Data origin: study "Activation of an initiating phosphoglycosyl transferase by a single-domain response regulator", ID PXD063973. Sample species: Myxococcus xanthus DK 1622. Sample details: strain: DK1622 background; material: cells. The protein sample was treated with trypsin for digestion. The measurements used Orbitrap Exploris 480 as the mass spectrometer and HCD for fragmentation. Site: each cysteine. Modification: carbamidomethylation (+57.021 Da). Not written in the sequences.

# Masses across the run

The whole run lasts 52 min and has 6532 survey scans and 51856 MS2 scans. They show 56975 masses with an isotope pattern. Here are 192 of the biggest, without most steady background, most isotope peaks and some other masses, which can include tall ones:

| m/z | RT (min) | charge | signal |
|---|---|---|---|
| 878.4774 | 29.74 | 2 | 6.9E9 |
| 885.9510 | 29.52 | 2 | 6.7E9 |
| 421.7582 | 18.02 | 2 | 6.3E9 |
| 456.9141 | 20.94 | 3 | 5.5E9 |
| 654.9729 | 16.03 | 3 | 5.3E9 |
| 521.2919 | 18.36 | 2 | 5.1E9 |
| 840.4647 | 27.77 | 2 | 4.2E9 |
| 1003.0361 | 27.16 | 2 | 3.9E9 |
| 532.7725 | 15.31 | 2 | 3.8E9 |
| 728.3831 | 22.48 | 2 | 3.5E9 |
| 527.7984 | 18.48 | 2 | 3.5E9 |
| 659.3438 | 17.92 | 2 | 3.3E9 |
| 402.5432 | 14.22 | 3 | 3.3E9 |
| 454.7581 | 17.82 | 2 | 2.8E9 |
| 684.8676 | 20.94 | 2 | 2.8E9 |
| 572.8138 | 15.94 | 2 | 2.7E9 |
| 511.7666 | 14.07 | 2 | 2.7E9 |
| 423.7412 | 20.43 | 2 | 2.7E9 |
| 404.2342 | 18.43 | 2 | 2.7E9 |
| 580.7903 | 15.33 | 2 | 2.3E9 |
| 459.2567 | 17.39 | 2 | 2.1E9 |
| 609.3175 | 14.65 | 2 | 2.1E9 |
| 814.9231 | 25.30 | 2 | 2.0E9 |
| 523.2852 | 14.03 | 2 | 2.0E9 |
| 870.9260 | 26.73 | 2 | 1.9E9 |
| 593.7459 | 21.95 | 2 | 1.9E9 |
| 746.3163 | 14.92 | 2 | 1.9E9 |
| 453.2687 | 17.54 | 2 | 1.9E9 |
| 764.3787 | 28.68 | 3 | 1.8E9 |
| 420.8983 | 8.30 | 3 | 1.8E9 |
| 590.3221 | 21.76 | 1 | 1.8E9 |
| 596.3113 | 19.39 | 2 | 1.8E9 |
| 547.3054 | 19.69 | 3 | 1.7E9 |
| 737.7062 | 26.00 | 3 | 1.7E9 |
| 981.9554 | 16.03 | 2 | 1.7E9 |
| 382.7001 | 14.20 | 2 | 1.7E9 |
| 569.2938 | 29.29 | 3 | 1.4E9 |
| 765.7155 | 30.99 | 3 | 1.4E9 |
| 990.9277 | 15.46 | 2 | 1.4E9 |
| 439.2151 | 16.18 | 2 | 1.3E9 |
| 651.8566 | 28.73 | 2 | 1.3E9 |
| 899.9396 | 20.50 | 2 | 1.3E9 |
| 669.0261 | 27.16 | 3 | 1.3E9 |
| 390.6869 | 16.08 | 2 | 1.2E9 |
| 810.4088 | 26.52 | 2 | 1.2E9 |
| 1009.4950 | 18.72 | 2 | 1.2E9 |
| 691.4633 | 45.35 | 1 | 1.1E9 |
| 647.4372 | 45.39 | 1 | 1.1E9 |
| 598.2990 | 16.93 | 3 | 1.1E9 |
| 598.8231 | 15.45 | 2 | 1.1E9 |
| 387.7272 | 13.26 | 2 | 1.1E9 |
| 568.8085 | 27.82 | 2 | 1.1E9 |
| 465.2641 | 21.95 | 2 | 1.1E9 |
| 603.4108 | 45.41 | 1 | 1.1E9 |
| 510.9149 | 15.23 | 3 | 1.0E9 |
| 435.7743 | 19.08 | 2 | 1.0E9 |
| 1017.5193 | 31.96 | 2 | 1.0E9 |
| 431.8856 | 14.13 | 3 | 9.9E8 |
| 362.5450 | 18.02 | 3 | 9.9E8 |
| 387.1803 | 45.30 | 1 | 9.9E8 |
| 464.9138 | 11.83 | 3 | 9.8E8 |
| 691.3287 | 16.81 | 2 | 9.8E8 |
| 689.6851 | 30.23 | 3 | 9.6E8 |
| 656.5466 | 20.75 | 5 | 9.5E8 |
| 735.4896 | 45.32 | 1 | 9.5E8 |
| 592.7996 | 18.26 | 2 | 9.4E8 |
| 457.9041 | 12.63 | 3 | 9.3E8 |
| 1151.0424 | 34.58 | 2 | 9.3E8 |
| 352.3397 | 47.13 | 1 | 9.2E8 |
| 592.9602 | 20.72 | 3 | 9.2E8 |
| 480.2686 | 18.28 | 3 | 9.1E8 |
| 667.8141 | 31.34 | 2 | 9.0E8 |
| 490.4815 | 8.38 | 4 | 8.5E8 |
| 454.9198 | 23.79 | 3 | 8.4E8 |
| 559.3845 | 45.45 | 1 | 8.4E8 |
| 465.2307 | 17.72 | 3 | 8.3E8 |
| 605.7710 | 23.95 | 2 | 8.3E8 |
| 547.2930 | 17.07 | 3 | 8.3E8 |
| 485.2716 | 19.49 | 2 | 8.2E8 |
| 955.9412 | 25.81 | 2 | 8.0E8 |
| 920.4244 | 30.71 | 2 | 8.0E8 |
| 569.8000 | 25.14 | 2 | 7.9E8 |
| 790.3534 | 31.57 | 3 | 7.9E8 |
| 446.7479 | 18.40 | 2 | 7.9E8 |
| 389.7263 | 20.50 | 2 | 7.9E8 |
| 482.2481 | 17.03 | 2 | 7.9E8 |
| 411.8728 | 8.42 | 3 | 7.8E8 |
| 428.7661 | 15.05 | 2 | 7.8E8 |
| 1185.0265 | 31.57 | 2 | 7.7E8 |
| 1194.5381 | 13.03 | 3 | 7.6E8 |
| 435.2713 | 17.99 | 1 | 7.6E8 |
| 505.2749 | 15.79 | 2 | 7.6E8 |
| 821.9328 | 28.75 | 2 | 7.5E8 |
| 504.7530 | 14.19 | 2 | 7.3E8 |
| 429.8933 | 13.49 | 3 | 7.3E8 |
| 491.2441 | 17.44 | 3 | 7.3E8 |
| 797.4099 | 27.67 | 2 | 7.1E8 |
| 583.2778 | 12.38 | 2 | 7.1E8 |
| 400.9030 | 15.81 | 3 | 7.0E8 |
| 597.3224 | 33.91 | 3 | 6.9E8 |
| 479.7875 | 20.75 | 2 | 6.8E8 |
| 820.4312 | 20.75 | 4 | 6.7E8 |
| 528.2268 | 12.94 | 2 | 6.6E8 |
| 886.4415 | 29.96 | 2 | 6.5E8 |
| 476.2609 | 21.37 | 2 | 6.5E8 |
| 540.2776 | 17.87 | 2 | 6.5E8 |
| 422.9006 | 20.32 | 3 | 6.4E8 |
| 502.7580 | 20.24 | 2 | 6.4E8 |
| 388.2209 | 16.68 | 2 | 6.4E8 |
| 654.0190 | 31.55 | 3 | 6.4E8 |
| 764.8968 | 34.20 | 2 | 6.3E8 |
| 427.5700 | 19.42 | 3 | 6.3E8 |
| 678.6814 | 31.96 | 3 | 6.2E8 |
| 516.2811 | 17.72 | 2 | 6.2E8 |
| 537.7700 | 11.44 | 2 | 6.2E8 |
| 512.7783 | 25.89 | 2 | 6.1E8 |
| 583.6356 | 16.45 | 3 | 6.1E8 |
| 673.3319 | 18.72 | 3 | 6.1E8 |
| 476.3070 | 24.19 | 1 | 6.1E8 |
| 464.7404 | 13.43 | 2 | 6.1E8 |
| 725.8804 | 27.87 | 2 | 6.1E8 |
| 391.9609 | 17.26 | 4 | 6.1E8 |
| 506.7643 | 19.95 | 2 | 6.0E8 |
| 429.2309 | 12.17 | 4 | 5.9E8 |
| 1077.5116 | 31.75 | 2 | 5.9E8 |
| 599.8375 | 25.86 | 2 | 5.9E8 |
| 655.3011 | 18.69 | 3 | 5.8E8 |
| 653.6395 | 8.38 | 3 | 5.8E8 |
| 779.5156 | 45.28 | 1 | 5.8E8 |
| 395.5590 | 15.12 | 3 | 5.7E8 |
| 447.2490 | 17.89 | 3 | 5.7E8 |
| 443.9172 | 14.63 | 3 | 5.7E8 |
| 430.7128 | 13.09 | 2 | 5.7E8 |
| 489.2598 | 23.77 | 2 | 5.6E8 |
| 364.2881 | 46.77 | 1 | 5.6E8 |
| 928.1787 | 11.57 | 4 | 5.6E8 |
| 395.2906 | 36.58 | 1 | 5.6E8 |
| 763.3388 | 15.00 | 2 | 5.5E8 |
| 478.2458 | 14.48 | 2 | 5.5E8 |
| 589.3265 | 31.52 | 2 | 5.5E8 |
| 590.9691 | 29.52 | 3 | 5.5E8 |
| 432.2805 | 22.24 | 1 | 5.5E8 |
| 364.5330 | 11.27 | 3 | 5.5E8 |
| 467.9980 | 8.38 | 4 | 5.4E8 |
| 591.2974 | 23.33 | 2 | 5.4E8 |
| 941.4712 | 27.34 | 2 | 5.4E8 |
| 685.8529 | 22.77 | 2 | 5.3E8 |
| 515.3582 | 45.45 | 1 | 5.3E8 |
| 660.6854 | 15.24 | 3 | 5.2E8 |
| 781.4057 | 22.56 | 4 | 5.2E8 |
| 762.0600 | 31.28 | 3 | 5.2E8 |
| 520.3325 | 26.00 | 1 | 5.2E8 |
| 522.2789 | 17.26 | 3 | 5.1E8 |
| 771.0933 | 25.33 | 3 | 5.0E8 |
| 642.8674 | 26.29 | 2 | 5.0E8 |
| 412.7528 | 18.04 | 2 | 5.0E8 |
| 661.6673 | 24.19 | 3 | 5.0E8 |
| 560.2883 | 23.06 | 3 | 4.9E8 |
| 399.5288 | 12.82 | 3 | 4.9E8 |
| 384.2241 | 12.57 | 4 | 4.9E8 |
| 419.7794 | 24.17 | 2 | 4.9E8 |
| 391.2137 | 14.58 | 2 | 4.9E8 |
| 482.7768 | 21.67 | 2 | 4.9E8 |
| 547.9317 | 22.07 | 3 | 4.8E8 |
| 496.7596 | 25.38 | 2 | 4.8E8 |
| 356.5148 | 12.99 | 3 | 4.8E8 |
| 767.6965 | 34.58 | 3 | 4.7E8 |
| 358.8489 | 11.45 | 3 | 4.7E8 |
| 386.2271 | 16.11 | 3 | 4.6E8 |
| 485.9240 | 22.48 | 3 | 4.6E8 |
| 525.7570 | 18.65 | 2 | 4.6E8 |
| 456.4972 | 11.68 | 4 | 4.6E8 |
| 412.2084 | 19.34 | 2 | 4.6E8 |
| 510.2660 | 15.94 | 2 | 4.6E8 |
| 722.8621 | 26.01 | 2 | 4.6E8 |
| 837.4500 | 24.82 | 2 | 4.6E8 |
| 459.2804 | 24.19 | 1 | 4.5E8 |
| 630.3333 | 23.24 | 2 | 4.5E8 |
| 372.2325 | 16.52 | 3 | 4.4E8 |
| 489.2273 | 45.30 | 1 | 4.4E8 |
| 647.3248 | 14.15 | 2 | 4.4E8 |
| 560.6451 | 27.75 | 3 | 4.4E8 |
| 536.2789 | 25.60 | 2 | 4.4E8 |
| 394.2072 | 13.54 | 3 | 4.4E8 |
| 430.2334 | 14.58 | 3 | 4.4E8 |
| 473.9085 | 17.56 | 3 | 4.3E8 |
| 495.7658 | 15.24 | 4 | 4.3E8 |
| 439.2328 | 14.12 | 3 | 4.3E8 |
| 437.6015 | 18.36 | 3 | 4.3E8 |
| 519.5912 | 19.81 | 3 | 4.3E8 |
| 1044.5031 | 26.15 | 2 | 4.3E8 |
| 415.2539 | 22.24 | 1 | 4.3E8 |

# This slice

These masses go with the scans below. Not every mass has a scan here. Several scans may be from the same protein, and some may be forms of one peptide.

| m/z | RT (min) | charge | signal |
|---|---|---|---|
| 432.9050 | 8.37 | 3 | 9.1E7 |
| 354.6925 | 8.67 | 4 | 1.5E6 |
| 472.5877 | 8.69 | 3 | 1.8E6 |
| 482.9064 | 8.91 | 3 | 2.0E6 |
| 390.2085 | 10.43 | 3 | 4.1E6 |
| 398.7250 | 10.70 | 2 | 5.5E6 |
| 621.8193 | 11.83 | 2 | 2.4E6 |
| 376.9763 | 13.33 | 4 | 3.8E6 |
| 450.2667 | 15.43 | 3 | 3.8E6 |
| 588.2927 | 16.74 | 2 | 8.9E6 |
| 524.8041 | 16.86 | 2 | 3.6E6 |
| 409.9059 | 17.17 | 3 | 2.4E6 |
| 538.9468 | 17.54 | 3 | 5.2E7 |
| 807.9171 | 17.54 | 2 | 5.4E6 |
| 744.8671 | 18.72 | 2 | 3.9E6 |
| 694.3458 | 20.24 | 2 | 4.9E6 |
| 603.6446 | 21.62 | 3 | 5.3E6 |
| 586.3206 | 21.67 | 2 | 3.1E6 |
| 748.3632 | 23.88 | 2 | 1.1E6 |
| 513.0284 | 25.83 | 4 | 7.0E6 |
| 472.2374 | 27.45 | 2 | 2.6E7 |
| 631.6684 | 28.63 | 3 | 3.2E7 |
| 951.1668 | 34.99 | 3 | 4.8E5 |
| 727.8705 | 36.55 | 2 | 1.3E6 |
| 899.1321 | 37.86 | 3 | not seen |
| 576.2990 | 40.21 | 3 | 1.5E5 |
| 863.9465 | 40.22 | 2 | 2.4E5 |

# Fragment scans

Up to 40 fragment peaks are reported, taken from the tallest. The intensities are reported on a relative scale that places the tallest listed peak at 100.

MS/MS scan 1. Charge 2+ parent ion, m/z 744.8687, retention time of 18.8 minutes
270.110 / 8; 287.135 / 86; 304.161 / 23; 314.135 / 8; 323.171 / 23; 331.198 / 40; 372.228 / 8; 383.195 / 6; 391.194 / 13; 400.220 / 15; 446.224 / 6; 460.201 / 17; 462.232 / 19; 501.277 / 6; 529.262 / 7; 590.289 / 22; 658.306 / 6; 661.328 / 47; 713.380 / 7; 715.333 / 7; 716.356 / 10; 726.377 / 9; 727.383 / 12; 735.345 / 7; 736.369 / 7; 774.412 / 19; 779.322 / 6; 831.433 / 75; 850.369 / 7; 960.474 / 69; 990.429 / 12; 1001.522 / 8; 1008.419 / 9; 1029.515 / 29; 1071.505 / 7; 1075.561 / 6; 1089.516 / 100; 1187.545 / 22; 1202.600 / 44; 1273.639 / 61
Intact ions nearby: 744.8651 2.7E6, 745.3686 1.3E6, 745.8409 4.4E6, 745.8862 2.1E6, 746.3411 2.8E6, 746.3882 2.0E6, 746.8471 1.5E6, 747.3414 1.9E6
Candidate: SQALEEGLAQASER
Match probability: 0.99
From: Uncharacterized protein (MXAN_1142, Q1DD71)
Annotated peaks:
  1089.52 y10
  287.14 b3
  831.43 y8
  960.47 y9
  1273.64 y12
  661.33 y6
  1202.60 y11
  304.16 y2
  590.29 y5
  774.41 y7
  462.23 y4
  400.22 b4
  391.19 y3
  372.23 a4
  270.11 b3-NH3
  529.26 b5
  1071.51 y10-H2O
  715.33 b7
  658.31 b6
  383.20 b4-NH3

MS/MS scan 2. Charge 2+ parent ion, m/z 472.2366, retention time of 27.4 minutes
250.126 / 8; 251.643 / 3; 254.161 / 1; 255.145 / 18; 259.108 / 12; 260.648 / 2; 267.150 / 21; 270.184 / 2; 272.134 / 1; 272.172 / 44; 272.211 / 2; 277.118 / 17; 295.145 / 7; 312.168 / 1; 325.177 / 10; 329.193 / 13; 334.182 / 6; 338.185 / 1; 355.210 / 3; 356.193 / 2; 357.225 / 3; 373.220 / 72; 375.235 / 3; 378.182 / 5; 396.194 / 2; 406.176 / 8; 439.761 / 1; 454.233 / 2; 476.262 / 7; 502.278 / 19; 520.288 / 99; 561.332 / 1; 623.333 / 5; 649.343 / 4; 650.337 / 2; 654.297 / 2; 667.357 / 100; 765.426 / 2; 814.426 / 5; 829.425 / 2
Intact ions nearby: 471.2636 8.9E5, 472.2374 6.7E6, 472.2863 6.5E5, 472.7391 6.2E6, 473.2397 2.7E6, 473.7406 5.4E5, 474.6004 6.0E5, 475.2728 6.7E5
Candidate: EFFFTPR
Match probability: 0.99
From: Uncharacterized protein (MXAN_4211, Q1D4N7)
Annotated peaks:
  667.36 y5
  520.29 y4
  373.22 y3
  272.17 y2
  267.15 internal FF-CO
  502.28 y4-H2O
  255.15 y2-NH3
  277.12 b2
  259.11 b2-H2O
  325.18 y5-H2O^2
  406.18 b3-H2O
  295.15 internal FF
  334.18 y5^2
  814.43 y6
  649.34 y5-H2O
  355.21 y3-H2O
  251.64 y4-H2O^2
  356.19 y3-NH3
  396.19 a3
  654.30 b5-H2O
  260.65 y4^2
  254.16 y2-H2O

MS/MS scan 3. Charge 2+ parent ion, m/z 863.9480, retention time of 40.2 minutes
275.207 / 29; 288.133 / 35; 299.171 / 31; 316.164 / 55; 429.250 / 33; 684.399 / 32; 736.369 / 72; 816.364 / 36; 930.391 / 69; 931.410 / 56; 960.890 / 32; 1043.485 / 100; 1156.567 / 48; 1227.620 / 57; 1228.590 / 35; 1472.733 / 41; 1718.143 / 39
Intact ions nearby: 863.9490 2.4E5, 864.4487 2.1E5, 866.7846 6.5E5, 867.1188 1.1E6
Candidate: IAAPFAILDSMYTASR
Match probability: 0.90
From: Lipoprotein (MXAN_2277, Q1DA25)
Annotated peaks:
  1043.49 y9
  736.37 y13^2
  930.39 y8
  1227.62 y11
  316.16 y3-NH3
  1156.57 y10
  429.25 internal PFAI
  684.40 b7

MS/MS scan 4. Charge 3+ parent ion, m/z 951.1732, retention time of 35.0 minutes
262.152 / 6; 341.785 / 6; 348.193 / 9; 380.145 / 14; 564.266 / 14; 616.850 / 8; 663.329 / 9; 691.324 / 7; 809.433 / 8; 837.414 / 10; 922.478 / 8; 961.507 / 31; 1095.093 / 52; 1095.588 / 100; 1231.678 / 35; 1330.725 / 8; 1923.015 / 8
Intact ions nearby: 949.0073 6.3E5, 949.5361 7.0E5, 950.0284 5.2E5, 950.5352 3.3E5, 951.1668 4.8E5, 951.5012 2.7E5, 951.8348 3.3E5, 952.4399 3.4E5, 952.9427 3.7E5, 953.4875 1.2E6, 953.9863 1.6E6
Candidate: AIYTDVPGIPYTTEVPLVGGLDYNKR
Match probability: 0.90
From: Lipoprotein (MXAN_2277, Q1DA25)
Annotated peaks:
  1095.59 y20^2 M+1
  1095.09 y20^2
  1231.68 y11
  961.51 y17^2
  380.15 internal YTD
  564.27 b5
  663.33 b6
  348.19 b3
  922.48 y8

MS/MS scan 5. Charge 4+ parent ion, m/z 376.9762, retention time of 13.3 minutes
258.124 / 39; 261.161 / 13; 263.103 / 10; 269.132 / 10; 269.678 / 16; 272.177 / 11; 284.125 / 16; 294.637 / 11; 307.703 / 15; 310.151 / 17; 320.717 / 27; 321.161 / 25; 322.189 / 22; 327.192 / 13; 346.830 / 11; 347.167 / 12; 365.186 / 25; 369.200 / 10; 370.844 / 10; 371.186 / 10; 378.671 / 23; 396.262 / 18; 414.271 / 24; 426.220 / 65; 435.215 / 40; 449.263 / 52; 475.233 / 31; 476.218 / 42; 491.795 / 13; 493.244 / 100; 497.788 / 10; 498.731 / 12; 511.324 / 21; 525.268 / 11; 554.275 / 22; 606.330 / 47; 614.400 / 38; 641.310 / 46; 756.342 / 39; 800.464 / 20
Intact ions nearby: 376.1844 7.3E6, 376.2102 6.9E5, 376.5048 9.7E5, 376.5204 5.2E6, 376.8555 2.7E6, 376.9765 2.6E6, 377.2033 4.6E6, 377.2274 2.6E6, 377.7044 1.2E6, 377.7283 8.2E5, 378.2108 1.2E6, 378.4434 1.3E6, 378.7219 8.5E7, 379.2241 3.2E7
Candidate: ATKLPPPGEPLTKR
Match probability: 0.90
From: Uncharacterized protein (MXAN_4211, Q1D4N7)
Annotated peaks:
  449.26 y8^2
  614.40 y5
  414.27 b4
  511.32 b5
  800.46 y7
  396.26 b4-H2O
  307.70 y5^2
  497.79 y9^2
Likely co-fragmented peptide: AWLDSQGGHR, 3+, precursor 376.18. Ions: b2 258.12, y3 369.20, y4 426.22, y6 641.31, y7 756.34

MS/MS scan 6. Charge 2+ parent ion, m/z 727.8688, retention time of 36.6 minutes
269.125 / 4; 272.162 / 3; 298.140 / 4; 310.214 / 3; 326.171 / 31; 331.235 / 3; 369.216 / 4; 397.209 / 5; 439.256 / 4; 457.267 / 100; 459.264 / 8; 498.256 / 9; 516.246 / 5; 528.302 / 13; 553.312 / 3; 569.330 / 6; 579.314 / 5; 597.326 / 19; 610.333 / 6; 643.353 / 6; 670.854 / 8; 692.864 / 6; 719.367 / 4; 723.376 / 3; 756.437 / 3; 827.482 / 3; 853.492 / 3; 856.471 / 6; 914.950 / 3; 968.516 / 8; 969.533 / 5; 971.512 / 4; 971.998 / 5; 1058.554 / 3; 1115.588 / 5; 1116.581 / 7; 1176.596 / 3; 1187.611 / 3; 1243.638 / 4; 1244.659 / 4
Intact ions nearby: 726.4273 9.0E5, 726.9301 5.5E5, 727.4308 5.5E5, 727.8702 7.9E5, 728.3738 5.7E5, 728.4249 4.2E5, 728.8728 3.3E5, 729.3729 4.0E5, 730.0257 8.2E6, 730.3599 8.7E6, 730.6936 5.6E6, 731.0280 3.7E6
Candidate: NPGAFDVEFFLAK
Match probability: 0.90
From: Uncharacterized protein (MXAN_4211, Q1D4N7)
Annotated peaks:
  670.85 y12^2
  968.52 y8
  1115.59 y9
  1243.64 y11
  269.13 b3
  719.37 parent-NH3^2
  331.24 y3
  853.49 y7

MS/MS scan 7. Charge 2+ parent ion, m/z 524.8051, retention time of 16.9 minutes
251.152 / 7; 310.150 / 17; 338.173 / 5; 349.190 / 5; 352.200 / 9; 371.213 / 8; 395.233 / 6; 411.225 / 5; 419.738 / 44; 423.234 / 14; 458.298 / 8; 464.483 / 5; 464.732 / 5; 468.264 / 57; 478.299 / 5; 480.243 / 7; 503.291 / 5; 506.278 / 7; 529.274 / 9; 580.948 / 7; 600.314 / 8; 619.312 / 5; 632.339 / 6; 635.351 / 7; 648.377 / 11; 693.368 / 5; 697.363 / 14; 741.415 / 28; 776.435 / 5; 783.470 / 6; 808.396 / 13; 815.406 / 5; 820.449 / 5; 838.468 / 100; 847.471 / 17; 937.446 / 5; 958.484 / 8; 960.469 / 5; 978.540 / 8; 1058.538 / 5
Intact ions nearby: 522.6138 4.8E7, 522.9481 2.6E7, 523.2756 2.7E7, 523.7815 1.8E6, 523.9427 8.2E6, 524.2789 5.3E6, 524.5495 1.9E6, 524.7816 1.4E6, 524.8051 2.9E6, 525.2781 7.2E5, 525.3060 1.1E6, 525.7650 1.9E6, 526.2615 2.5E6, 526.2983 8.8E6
Candidate: LPPPGEPLTK
Match probability: 0.90
From: Uncharacterized protein (MXAN_4211, Q1D4N7)
Annotated peaks:
  838.47 y8
  468.26 y9^2
  419.74 y8^2
  741.42 y7
  371.21 y7^2
  458.30 y4
  349.19 internal PPPG
  411.23 y8-NH3^2

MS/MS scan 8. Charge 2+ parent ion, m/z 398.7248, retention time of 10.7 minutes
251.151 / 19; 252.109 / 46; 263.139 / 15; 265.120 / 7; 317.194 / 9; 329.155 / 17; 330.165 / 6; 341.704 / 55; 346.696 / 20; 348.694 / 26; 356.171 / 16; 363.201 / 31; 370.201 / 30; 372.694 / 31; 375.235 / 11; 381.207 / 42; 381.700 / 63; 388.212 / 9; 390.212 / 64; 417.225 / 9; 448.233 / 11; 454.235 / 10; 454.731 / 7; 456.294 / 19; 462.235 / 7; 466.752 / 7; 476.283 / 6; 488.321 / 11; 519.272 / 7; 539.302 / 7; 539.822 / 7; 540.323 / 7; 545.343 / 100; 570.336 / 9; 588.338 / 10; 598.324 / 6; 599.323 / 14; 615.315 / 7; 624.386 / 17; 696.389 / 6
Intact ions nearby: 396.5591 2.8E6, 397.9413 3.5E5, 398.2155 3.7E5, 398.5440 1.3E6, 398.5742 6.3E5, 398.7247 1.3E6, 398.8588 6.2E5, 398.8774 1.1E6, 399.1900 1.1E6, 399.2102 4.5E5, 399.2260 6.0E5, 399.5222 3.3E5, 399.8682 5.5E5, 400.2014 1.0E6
Candidate: NHGLTVR
Match probability: 0.95
From: Uncharacterized protein (MXAN_4211, Q1D4N7)
Annotated peaks:
  545.34 y5
  390.21 parent-NH3^2
  341.70 y6^2
  252.11 b2
  375.24 y3
  488.32 y4

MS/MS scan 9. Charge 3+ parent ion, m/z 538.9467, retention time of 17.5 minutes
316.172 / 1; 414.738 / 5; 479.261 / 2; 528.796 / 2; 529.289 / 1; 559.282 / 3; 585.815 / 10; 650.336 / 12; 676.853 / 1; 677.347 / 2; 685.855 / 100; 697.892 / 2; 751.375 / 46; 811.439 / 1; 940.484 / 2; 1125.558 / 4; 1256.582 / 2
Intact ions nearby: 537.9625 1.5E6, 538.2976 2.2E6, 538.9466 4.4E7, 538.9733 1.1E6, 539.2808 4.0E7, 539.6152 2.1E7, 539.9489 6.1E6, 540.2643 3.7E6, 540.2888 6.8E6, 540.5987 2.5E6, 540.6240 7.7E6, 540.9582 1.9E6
Candidate: IMAENVELRPSEAR
Match probability: 0.99
From: Uncharacterized protein (MXAN_4211, Q1D4N7)
Annotated peaks:
  685.86 y12^2
  751.38 y13^2
  650.34 y11^2
  585.82 y10^2
  414.74 y7^2
  559.28 y5
  528.80 y9^2
  479.26 y8^2
  940.48 y8-NH3
  677.35 y12-NH3^2
  316.17 b3
  811.44 y7-NH3
  676.85 y12-H2O^2

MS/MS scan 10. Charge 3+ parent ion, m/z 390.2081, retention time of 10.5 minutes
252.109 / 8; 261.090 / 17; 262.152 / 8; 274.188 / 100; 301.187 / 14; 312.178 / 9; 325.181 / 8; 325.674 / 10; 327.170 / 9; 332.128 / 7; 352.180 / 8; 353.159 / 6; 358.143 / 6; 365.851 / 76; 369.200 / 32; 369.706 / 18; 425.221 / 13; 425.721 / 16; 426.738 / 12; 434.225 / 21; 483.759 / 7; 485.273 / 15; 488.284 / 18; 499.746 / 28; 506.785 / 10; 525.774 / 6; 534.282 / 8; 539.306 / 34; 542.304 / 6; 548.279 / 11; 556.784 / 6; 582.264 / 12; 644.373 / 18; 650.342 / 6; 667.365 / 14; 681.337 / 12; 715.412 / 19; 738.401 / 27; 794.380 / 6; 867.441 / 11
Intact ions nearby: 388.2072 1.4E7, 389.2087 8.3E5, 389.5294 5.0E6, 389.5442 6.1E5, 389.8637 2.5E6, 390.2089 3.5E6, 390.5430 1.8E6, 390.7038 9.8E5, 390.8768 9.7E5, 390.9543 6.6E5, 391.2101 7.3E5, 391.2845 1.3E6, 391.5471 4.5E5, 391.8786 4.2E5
Candidate: TTNHAGVVDVR
Match probability: 0.99
From: Uncharacterized protein (MXAN_4211, Q1D4N7)
Annotated peaks:
  274.19 y2
  715.41 y7
  644.37 y6
  488.28 y4
  426.74 y8^2
  681.34 b7
  582.26 b6
  534.28 y10^2
  483.76 y9^2
  525.77 y10-NH3^2
  353.16 internal TNH
Likely co-fragmented peptide: APMEAQGLHGR, 3+, precursor 389.53. Ions: y3 369.20, y5 539.31, y6 667.37, y7 738.40, y8 867.44

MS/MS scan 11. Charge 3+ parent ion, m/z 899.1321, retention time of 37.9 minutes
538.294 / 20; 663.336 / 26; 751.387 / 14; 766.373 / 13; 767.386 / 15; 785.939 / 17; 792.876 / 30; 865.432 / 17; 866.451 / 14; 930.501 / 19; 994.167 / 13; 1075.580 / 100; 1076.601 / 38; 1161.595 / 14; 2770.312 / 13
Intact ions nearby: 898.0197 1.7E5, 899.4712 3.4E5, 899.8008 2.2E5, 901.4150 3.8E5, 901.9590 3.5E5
Candidate: AIYTDVPGIPYTTEVPLVGGLDYNK
Match probability: 0.60
From: Lipoprotein (MXAN_2277, Q1DA25), if the peptide is right
Annotated peaks:
  1075.58 y10
  663.34 b6
  538.29 y10^2
  930.50 b9
  766.37 y7

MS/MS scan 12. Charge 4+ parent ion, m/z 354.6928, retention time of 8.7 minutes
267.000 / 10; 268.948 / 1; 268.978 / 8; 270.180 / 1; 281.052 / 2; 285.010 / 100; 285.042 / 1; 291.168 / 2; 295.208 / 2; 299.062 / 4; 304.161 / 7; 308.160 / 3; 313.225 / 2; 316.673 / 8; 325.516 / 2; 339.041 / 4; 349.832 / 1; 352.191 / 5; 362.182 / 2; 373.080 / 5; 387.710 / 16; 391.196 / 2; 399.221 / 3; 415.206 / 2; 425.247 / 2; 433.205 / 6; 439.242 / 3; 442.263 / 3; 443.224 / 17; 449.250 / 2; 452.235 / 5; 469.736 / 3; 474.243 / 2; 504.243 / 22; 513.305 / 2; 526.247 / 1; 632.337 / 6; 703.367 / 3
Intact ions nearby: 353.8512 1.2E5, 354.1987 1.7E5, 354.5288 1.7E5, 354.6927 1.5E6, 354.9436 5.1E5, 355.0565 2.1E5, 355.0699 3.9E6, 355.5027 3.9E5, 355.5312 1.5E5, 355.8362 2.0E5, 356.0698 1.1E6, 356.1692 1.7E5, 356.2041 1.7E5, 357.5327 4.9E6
Candidate: AKLEAEAAKAEER
Match probability: 0.99
From: Uncharacterized protein (MXAN_1142, Q1DD71)
Annotated peaks:
  504.24 y4
  443.22 y8-H2O^2
  387.71 y7^2
  316.67 y5^2
  304.16 y2
  433.21 y3
  632.34 y5
  452.24 y8^2
  352.19 y6^2
  308.16 y5-NH3^2
  442.26 b4
  513.31 b5
  313.23 b3

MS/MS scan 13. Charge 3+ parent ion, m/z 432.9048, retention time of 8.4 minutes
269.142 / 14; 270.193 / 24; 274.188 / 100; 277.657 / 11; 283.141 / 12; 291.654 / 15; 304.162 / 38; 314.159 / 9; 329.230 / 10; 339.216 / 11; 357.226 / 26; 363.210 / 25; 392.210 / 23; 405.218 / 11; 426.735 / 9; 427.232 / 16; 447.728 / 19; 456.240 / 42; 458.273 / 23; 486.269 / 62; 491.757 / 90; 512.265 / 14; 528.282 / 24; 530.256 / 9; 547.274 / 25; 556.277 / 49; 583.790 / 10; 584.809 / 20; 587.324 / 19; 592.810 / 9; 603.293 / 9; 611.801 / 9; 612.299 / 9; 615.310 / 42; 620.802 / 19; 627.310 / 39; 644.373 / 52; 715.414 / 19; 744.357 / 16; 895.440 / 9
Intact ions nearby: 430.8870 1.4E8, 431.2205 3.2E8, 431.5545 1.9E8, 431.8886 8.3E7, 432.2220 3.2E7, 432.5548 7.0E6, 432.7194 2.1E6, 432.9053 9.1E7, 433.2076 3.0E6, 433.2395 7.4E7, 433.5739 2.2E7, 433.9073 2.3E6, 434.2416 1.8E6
Compared with scan 10, this peptide measures about 128.09 Da heavier. Shared peaks include scan 10's y2, y6, y7 and y8^2.
Candidate: KTTNHAGVVDVR
Match probability: 0.99
From: Uncharacterized protein (MXAN_4211, Q1D4N7)
Annotated peaks:
  274.19 y2
  644.37 y6
  584.81 y11^2
  715.41 y7
  427.23 parent-NH3^3
  291.65 b5^2
  512.27 b10^2
  283.14 b5-NH3^2
  405.22 b8^2
  426.74 y8^2

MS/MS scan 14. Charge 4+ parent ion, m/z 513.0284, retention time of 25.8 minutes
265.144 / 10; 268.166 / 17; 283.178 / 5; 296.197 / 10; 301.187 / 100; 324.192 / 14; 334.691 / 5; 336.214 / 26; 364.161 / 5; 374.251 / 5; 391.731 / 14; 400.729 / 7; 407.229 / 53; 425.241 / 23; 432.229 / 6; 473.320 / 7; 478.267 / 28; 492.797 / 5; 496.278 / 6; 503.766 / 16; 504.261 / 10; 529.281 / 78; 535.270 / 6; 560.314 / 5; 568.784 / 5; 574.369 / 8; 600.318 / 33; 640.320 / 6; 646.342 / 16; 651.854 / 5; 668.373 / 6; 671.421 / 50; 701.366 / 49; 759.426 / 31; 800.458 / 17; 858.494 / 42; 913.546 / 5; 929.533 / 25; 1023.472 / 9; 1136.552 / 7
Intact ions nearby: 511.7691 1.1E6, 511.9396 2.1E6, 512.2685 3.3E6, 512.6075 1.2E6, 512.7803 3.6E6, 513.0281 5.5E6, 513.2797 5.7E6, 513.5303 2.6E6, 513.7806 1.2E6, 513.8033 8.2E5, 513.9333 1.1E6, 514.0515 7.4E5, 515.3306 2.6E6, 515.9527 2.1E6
Candidate: LPEHPGFTWAIEPTVAKR
Match probability: 0.90
From: Uncharacterized protein (MXAN_4211, Q1D4N7)
Annotated peaks:
  671.42 y6
  336.21 y6^2
  800.46 y7
  391.73 y7-H2O^2
  574.37 y5
  1136.55 b10
  473.32 y4
  913.55 y8
  568.78 b10^2
  364.16 internal PEH
  492.80 y9^2
  374.25 y3

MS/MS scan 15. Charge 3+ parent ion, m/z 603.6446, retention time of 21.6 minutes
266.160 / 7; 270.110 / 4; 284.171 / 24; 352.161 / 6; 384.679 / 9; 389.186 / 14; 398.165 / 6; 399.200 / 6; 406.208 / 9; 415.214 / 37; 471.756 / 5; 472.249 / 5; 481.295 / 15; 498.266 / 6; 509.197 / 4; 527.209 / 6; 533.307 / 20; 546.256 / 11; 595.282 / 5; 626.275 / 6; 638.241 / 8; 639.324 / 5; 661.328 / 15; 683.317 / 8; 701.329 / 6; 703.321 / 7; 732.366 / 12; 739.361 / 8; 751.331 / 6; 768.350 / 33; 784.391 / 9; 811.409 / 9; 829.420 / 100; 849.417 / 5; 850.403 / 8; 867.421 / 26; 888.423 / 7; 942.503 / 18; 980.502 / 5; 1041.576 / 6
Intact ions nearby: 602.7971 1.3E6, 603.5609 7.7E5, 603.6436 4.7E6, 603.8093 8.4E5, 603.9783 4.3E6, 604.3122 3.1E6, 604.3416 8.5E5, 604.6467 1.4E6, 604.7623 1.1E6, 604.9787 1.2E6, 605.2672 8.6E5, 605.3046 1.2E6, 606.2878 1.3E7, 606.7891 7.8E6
Candidate: LQGPDQEVLPAYVDHK
Match probability: 0.99
From: Uncharacterized protein (MXAN_4211, Q1D4N7)
Annotated peaks:
  829.42 y7
  415.21 y7^2
  768.35 b7
  867.42 b8
  284.17 y2
  942.50 y8
  661.33 y5
  732.37 y6
  546.26 internal PAYVD
  406.21 y7-H2O^2
  811.41 y7-H2O
  784.39 y14^2
  683.32 internal PAYVDH
  850.40 b8-NH3
  266.16 y2-H2O
  1041.58 y9
  398.17 internal QGPD
  751.33 b7-NH3
  498.27 y4
  399.20 y3
  352.16 internal VDH
  849.42 b8-H2O
  980.50 b9
  471.76 y8^2
  270.11 internal GPD

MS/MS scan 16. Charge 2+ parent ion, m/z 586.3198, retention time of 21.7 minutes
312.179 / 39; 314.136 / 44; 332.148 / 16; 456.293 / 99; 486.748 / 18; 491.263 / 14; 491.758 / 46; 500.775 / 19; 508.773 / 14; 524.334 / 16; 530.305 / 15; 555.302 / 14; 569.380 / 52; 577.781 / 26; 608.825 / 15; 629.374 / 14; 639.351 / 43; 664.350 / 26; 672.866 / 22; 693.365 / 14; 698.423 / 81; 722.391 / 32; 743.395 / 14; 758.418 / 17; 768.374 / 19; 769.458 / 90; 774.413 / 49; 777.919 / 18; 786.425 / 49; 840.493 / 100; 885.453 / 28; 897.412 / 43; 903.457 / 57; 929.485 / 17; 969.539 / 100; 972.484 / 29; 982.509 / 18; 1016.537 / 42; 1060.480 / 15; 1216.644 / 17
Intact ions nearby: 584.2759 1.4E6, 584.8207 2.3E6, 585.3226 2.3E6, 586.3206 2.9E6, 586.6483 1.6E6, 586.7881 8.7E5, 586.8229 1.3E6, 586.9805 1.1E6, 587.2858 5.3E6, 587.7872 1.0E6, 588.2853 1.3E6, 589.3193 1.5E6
Candidate: TTEAAELPALR
Match probability: 0.99
From: Uncharacterized protein (MXAN_1142, Q1DD71)
Annotated peaks:
  969.54 y9
  840.49 y8
  456.29 y4
  769.46 y7
  698.42 y6
  569.38 y5
  314.14 b3-H2O
  332.15 b3

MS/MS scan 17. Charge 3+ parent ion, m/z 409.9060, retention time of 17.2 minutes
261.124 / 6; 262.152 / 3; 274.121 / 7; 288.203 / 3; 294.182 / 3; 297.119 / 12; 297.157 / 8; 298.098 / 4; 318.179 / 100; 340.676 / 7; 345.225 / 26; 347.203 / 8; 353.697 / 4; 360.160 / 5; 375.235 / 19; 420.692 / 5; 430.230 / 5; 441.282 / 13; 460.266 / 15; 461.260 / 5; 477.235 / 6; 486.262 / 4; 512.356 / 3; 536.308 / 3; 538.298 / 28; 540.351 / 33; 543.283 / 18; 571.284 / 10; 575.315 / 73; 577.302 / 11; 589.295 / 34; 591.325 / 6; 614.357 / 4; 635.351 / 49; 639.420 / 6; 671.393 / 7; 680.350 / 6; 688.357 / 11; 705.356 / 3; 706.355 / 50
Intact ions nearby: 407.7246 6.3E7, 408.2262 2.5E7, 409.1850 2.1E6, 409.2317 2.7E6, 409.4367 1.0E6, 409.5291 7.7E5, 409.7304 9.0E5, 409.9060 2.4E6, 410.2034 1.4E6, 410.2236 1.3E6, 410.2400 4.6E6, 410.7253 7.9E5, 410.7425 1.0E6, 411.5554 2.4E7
Candidate: KQLAVVEDGLR
Match probability: 0.99
From: Uncharacterized protein (MXAN_1142, Q1DD71)
Annotated peaks:
  589.30 y5
  540.35 b5
  345.23 y3
  441.28 b4
  688.36 y6
  571.28 y5-H2O
  639.42 b6
  614.36 parent^2
  512.36 a5
  288.20 y2
Likely co-fragmented peptide: IMDLATR, 2+, precursor 410.22. Ions: y3 347.20, b3 360.16, y5 575.32, y6 706.36

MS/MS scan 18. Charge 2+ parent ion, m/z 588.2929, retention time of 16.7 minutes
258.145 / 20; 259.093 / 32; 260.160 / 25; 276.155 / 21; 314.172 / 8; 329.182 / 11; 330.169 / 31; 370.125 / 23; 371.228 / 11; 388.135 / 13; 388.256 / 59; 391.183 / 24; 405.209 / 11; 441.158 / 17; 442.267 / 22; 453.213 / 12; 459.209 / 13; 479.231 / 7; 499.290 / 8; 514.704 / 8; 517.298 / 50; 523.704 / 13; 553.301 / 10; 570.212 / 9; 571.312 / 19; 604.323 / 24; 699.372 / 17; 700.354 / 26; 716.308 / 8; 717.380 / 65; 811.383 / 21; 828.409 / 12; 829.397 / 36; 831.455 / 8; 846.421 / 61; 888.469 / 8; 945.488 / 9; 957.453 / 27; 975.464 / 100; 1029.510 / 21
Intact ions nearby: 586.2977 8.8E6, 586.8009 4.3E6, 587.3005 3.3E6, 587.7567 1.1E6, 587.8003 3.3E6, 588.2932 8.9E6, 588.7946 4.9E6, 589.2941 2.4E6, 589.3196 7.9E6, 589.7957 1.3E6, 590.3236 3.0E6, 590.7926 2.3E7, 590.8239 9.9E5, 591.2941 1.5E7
Candidate: no confident match

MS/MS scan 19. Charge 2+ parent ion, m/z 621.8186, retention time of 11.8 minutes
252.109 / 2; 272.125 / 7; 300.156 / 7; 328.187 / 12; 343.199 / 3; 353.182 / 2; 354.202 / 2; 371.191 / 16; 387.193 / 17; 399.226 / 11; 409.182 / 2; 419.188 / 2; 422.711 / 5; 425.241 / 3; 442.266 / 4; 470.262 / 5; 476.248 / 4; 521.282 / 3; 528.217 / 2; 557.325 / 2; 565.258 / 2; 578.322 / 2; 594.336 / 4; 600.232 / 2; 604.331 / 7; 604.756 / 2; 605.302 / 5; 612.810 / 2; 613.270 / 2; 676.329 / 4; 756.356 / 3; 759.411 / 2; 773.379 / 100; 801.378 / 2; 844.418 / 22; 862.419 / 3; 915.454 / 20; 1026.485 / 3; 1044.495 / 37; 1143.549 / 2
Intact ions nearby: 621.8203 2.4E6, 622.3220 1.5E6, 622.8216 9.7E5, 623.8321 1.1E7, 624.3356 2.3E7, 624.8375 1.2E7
Candidate: VVEAAPAETEAR
Match probability: 0.99
From: Uncharacterized protein (MXAN_4211, Q1D4N7)
Annotated peaks:
  773.38 y7
  1044.50 y10
  844.42 y8
  915.45 y9
  387.19 y7^2
  371.19 internal VEAA
  328.19 b3
  399.23 b4
  300.16 internal VEA
  272.13 internal EAA
  470.26 b5
  422.71 y8^2
  476.25 y4
  442.27 a5
  676.33 y6
  1026.49 y10-H2O
  756.36 y7-NH3
  612.81 parent-H2O^2

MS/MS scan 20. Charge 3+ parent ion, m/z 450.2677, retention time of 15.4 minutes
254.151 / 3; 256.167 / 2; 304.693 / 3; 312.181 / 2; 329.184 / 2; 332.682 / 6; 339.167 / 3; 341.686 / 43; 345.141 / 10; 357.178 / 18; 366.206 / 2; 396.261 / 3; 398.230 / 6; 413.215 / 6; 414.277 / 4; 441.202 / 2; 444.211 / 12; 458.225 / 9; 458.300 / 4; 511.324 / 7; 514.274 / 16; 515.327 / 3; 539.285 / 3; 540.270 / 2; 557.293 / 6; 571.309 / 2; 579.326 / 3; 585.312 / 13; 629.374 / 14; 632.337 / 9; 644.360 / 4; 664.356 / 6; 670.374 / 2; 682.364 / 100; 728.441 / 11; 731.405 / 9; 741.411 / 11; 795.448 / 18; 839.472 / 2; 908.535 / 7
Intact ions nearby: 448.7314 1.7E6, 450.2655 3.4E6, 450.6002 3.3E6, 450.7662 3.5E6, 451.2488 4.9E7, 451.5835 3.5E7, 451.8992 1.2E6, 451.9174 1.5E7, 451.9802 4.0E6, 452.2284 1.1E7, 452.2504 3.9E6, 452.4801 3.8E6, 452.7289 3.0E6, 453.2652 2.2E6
Against scan 5, this peptide measures about 156.09 Da lighter. Recurring here: scan 5's b4 and b5. Moved by the same mass: scan 5's y5 to 458.30 (y4 here), y7 to 644.36 (y6 here).
Candidate: ATKLPPPGEPLTK
Match probability: 0.90
From: Uncharacterized protein (MXAN_4211, Q1D4N7)
Annotated peaks:
  741.41 y7
  511.32 b5
  644.36 y6
  458.30 y4
  414.28 b4
  304.69 b6^2
  396.26 b4-H2O
  256.17 b5^2
Likely co-fragmented peptide: VTNEIIPATTHR, 3+, precursor 451.25. Ions: y2 312.18, b4 444.21, y4 514.27, b5 557.29, y5 585.31, y6 682.36, y7 795.45, y8 908.54

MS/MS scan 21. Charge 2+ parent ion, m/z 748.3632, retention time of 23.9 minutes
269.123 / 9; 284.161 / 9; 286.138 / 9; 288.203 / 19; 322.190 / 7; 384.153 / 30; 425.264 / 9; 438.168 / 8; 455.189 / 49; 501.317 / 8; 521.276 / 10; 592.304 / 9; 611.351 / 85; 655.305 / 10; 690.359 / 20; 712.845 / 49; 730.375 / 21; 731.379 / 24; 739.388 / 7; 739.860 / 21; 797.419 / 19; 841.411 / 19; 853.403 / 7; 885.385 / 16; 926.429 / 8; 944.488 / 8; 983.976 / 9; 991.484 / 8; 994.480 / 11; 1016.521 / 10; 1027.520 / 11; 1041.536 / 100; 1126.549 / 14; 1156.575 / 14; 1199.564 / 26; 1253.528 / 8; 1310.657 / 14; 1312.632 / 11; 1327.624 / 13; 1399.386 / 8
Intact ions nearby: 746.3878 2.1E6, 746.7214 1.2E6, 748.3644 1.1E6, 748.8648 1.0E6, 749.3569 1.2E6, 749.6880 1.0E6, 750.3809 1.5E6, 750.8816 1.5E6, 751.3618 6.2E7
Candidate: APGNDPFGEPPEIR
Match probability: 0.99
From: Uncharacterized protein (MXAN_1142, Q1DD71)
Annotated peaks:
  1041.54 y9
  611.35 y5
  455.19 b5
  712.85 y13^2
  384.15 internal PGND
  739.86 parent-NH3^2
  797.42 y7
  288.20 y2
  885.39 b9
  1156.58 y10
  1327.62 y12
  655.31 y12-H2O^2
  521.28 y9^2
  269.12 internal PGN
  944.49 y8
  438.17 b5-NH3

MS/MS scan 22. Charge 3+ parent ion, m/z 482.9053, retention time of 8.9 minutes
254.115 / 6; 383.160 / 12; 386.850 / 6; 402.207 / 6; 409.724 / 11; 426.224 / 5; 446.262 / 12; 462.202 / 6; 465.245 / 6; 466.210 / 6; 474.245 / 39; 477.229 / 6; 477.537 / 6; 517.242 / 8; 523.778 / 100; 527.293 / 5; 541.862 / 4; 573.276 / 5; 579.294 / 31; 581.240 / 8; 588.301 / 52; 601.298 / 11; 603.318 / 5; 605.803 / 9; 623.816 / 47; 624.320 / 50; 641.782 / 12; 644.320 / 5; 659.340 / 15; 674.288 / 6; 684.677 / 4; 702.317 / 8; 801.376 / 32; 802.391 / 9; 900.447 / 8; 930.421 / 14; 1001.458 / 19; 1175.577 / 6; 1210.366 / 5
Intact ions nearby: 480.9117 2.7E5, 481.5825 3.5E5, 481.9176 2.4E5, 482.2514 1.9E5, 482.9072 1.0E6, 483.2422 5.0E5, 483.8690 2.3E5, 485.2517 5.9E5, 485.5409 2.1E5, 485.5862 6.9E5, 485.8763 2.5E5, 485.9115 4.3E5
Candidate: EAAEVERTDAEVK
Match probability: 0.99
From: Uncharacterized protein (MXAN_1142, Q1DD71)
Annotated peaks:
  523.78 y9^2
  588.30 y10^2
  624.32 y11^2 M+1
  623.82 y11^2
  474.25 y8^2
  579.29 y10-H2O^2
  1001.46 b9
  659.34 y12^2
  446.26 y4
  383.16 b4-H2O
  409.72 y7^2
  254.12 b3-H2O
  465.25 y8-H2O^2
  477.23 parent-NH3^3
  644.32 y6-H2O

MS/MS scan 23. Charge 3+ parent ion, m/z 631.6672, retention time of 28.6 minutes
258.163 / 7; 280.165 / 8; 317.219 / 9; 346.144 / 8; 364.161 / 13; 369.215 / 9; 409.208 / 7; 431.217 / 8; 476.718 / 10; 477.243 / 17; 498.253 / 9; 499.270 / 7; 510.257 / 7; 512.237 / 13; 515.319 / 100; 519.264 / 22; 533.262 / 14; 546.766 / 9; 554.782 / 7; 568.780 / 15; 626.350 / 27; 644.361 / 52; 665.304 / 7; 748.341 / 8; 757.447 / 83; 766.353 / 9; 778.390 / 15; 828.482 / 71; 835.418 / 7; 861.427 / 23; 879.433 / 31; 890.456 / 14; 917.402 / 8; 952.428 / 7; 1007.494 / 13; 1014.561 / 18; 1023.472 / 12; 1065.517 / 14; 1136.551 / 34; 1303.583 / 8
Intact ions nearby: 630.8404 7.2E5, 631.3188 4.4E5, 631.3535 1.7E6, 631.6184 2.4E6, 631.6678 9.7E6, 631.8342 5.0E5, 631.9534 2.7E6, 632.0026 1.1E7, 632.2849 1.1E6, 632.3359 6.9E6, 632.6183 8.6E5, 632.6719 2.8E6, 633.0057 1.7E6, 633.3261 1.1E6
Against scan 14, this peptide measures about 156.10 Da lighter. Shared peaks include that scan's b10 and b10^2. Moved by the same mass, divided by the ion's charge: that scan's y4 to 317.22 (y3 here), y6 to 515.32 (y5 here), y6^2 to 258.16 (y5^2 here), y7 to 644.36 (y6 here), y8 to 757.45 (y7 here).
Candidate: LPEHPGFTWAIEPTVAK
Match probability: 0.99
From: Uncharacterized protein (MXAN_4211, Q1D4N7)
Annotated peaks:
  515.32 y5
  757.45 y7
  828.48 y8
  644.36 y6
  1136.55 b10
  879.43 b8
  626.35 y6-H2O
  861.43 b8-H2O
  1014.56 y9
  477.24 b4
  568.78 b10^2
  778.39 b7
  1065.52 b9
  890.46 y16^2
  533.26 b9^2
  364.16 internal PEH
  317.22 y3
  369.22 internal PTVA
  431.22 b8-H2O^2
  665.30 internal PEHPGF
  258.16 y5^2
  499.27 y9-NH3^2

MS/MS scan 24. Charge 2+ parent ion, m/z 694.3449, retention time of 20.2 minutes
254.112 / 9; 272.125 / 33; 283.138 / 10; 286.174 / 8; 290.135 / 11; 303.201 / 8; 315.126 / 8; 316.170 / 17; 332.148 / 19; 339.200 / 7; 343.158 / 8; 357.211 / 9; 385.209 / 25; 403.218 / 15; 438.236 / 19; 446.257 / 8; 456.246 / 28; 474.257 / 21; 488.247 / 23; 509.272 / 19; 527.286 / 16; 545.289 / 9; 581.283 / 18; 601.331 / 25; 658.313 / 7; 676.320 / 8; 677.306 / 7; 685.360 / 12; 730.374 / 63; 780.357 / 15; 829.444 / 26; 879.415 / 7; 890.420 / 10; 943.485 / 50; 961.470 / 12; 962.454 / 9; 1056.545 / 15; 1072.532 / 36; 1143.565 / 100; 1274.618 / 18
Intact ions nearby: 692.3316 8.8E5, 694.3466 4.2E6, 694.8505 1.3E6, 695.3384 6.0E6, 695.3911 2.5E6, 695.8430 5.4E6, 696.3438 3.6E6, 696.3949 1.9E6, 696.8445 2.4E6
Candidate: IMAENVELRPSE
Match probability: 0.99
From: Uncharacterized protein (MXAN_4211, Q1D4N7)
Annotated peaks:
  1143.57 y10
  730.37 y6
  943.49 y8
  1072.53 y9
  456.25 internal NVEL
  829.44 y7
  601.33 y5
  488.25 y4
  332.15 y3
  1274.62 y11
  316.17 b3
  1056.55 b9

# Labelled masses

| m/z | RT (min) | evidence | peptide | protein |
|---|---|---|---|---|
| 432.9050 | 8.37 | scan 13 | KTTNHAGVVDVR | Uncharacterized protein (Q1D4N7) |
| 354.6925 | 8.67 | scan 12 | AKLEAEAAKAEER | Uncharacterized protein (Q1DD71) |
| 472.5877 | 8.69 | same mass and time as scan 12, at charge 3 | AKLEAEAAKAEER | Uncharacterized protein (Q1DD71) |
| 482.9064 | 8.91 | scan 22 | EAAEVERTDAEVK | Uncharacterized protein (Q1DD71) |
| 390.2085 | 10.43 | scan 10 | TTNHAGVVDVR | Uncharacterized protein (Q1D4N7) |
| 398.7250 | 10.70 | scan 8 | NHGLTVR | Uncharacterized protein (Q1D4N7) |
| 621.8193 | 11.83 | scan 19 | VVEAAPAETEAR | Uncharacterized protein (Q1D4N7) |
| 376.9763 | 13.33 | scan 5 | ATKLPPPGEPLTKR | Uncharacterized protein (Q1D4N7) |
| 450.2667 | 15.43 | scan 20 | ATKLPPPGEPLTK | Uncharacterized protein (Q1D4N7) |
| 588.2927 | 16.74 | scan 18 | unknown | - |
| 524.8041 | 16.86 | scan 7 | LPPPGEPLTK | Uncharacterized protein (Q1D4N7) |
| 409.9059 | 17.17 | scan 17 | KQLAVVEDGLR | Uncharacterized protein (Q1DD71) |
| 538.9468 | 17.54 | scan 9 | IMAENVELRPSEAR | Uncharacterized protein (Q1D4N7) |
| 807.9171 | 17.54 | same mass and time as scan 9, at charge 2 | IMAENVELRPSEAR | Uncharacterized protein (Q1D4N7) |
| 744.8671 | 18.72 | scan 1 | SQALEEGLAQASER | Uncharacterized protein (Q1DD71) |
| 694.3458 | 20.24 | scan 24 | IMAENVELRPSE | Uncharacterized protein (Q1D4N7) |
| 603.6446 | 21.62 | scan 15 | LQGPDQEVLPAYVDHK | Uncharacterized protein (Q1D4N7) |
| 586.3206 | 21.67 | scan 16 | TTEAAELPALR | Uncharacterized protein (Q1DD71) |
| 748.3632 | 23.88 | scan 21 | APGNDPFGEPPEIR | Uncharacterized protein (Q1DD71) |
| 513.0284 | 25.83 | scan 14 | LPEHPGFTWAIEPTVAKR | Uncharacterized protein (Q1D4N7) |
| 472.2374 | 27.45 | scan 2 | EFFFTPR | Uncharacterized protein (Q1D4N7) |
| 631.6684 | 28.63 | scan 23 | LPEHPGFTWAIEPTVAK | Uncharacterized protein (Q1D4N7) |
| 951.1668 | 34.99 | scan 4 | AIYTDVPGIPYTTEVPLVGGLDYNKR | Lipoprotein (Q1DA25) |
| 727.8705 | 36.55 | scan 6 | NPGAFDVEFFLAK | Uncharacterized protein (Q1D4N7) |
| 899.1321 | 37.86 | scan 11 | AIYTDVPGIPYTTEVPLVGGLDYNK (uncertain) | Lipoprotein (Q1DA25), if the peptide is right |
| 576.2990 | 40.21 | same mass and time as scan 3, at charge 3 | IAAPFAILDSMYTASR | Lipoprotein (Q1DA25) |
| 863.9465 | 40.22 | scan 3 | IAAPFAILDSMYTASR | Lipoprotein (Q1DA25) |

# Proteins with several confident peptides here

- Scans 1, 12, 16, 17, 21 and 22: 6 peptides of Uncharacterized protein (MXAN_1142, Q1DD71). These scans cover residues 97-110, 347-357, 388-398, 413-439 and 564-576 of its 751 residues.
- Scans 2, 5, 6, 7, 8, 9, 10, 13, 14, 15, 19, 20, 23 and 24: 14 peptides of Uncharacterized protein (MXAN_4211, Q1D4N7). These scans cover residues 134-147, 194-209, 218-229, 240-251, 339-352, 377-401 and 421-440 of its 459 residues.
- Scans 3 and 4: 2 peptides of Lipoprotein (MXAN_2277, Q1DA25). These scans cover residues 184-199 and 437-462 of its 547 residues. Scan 11 may belong here too.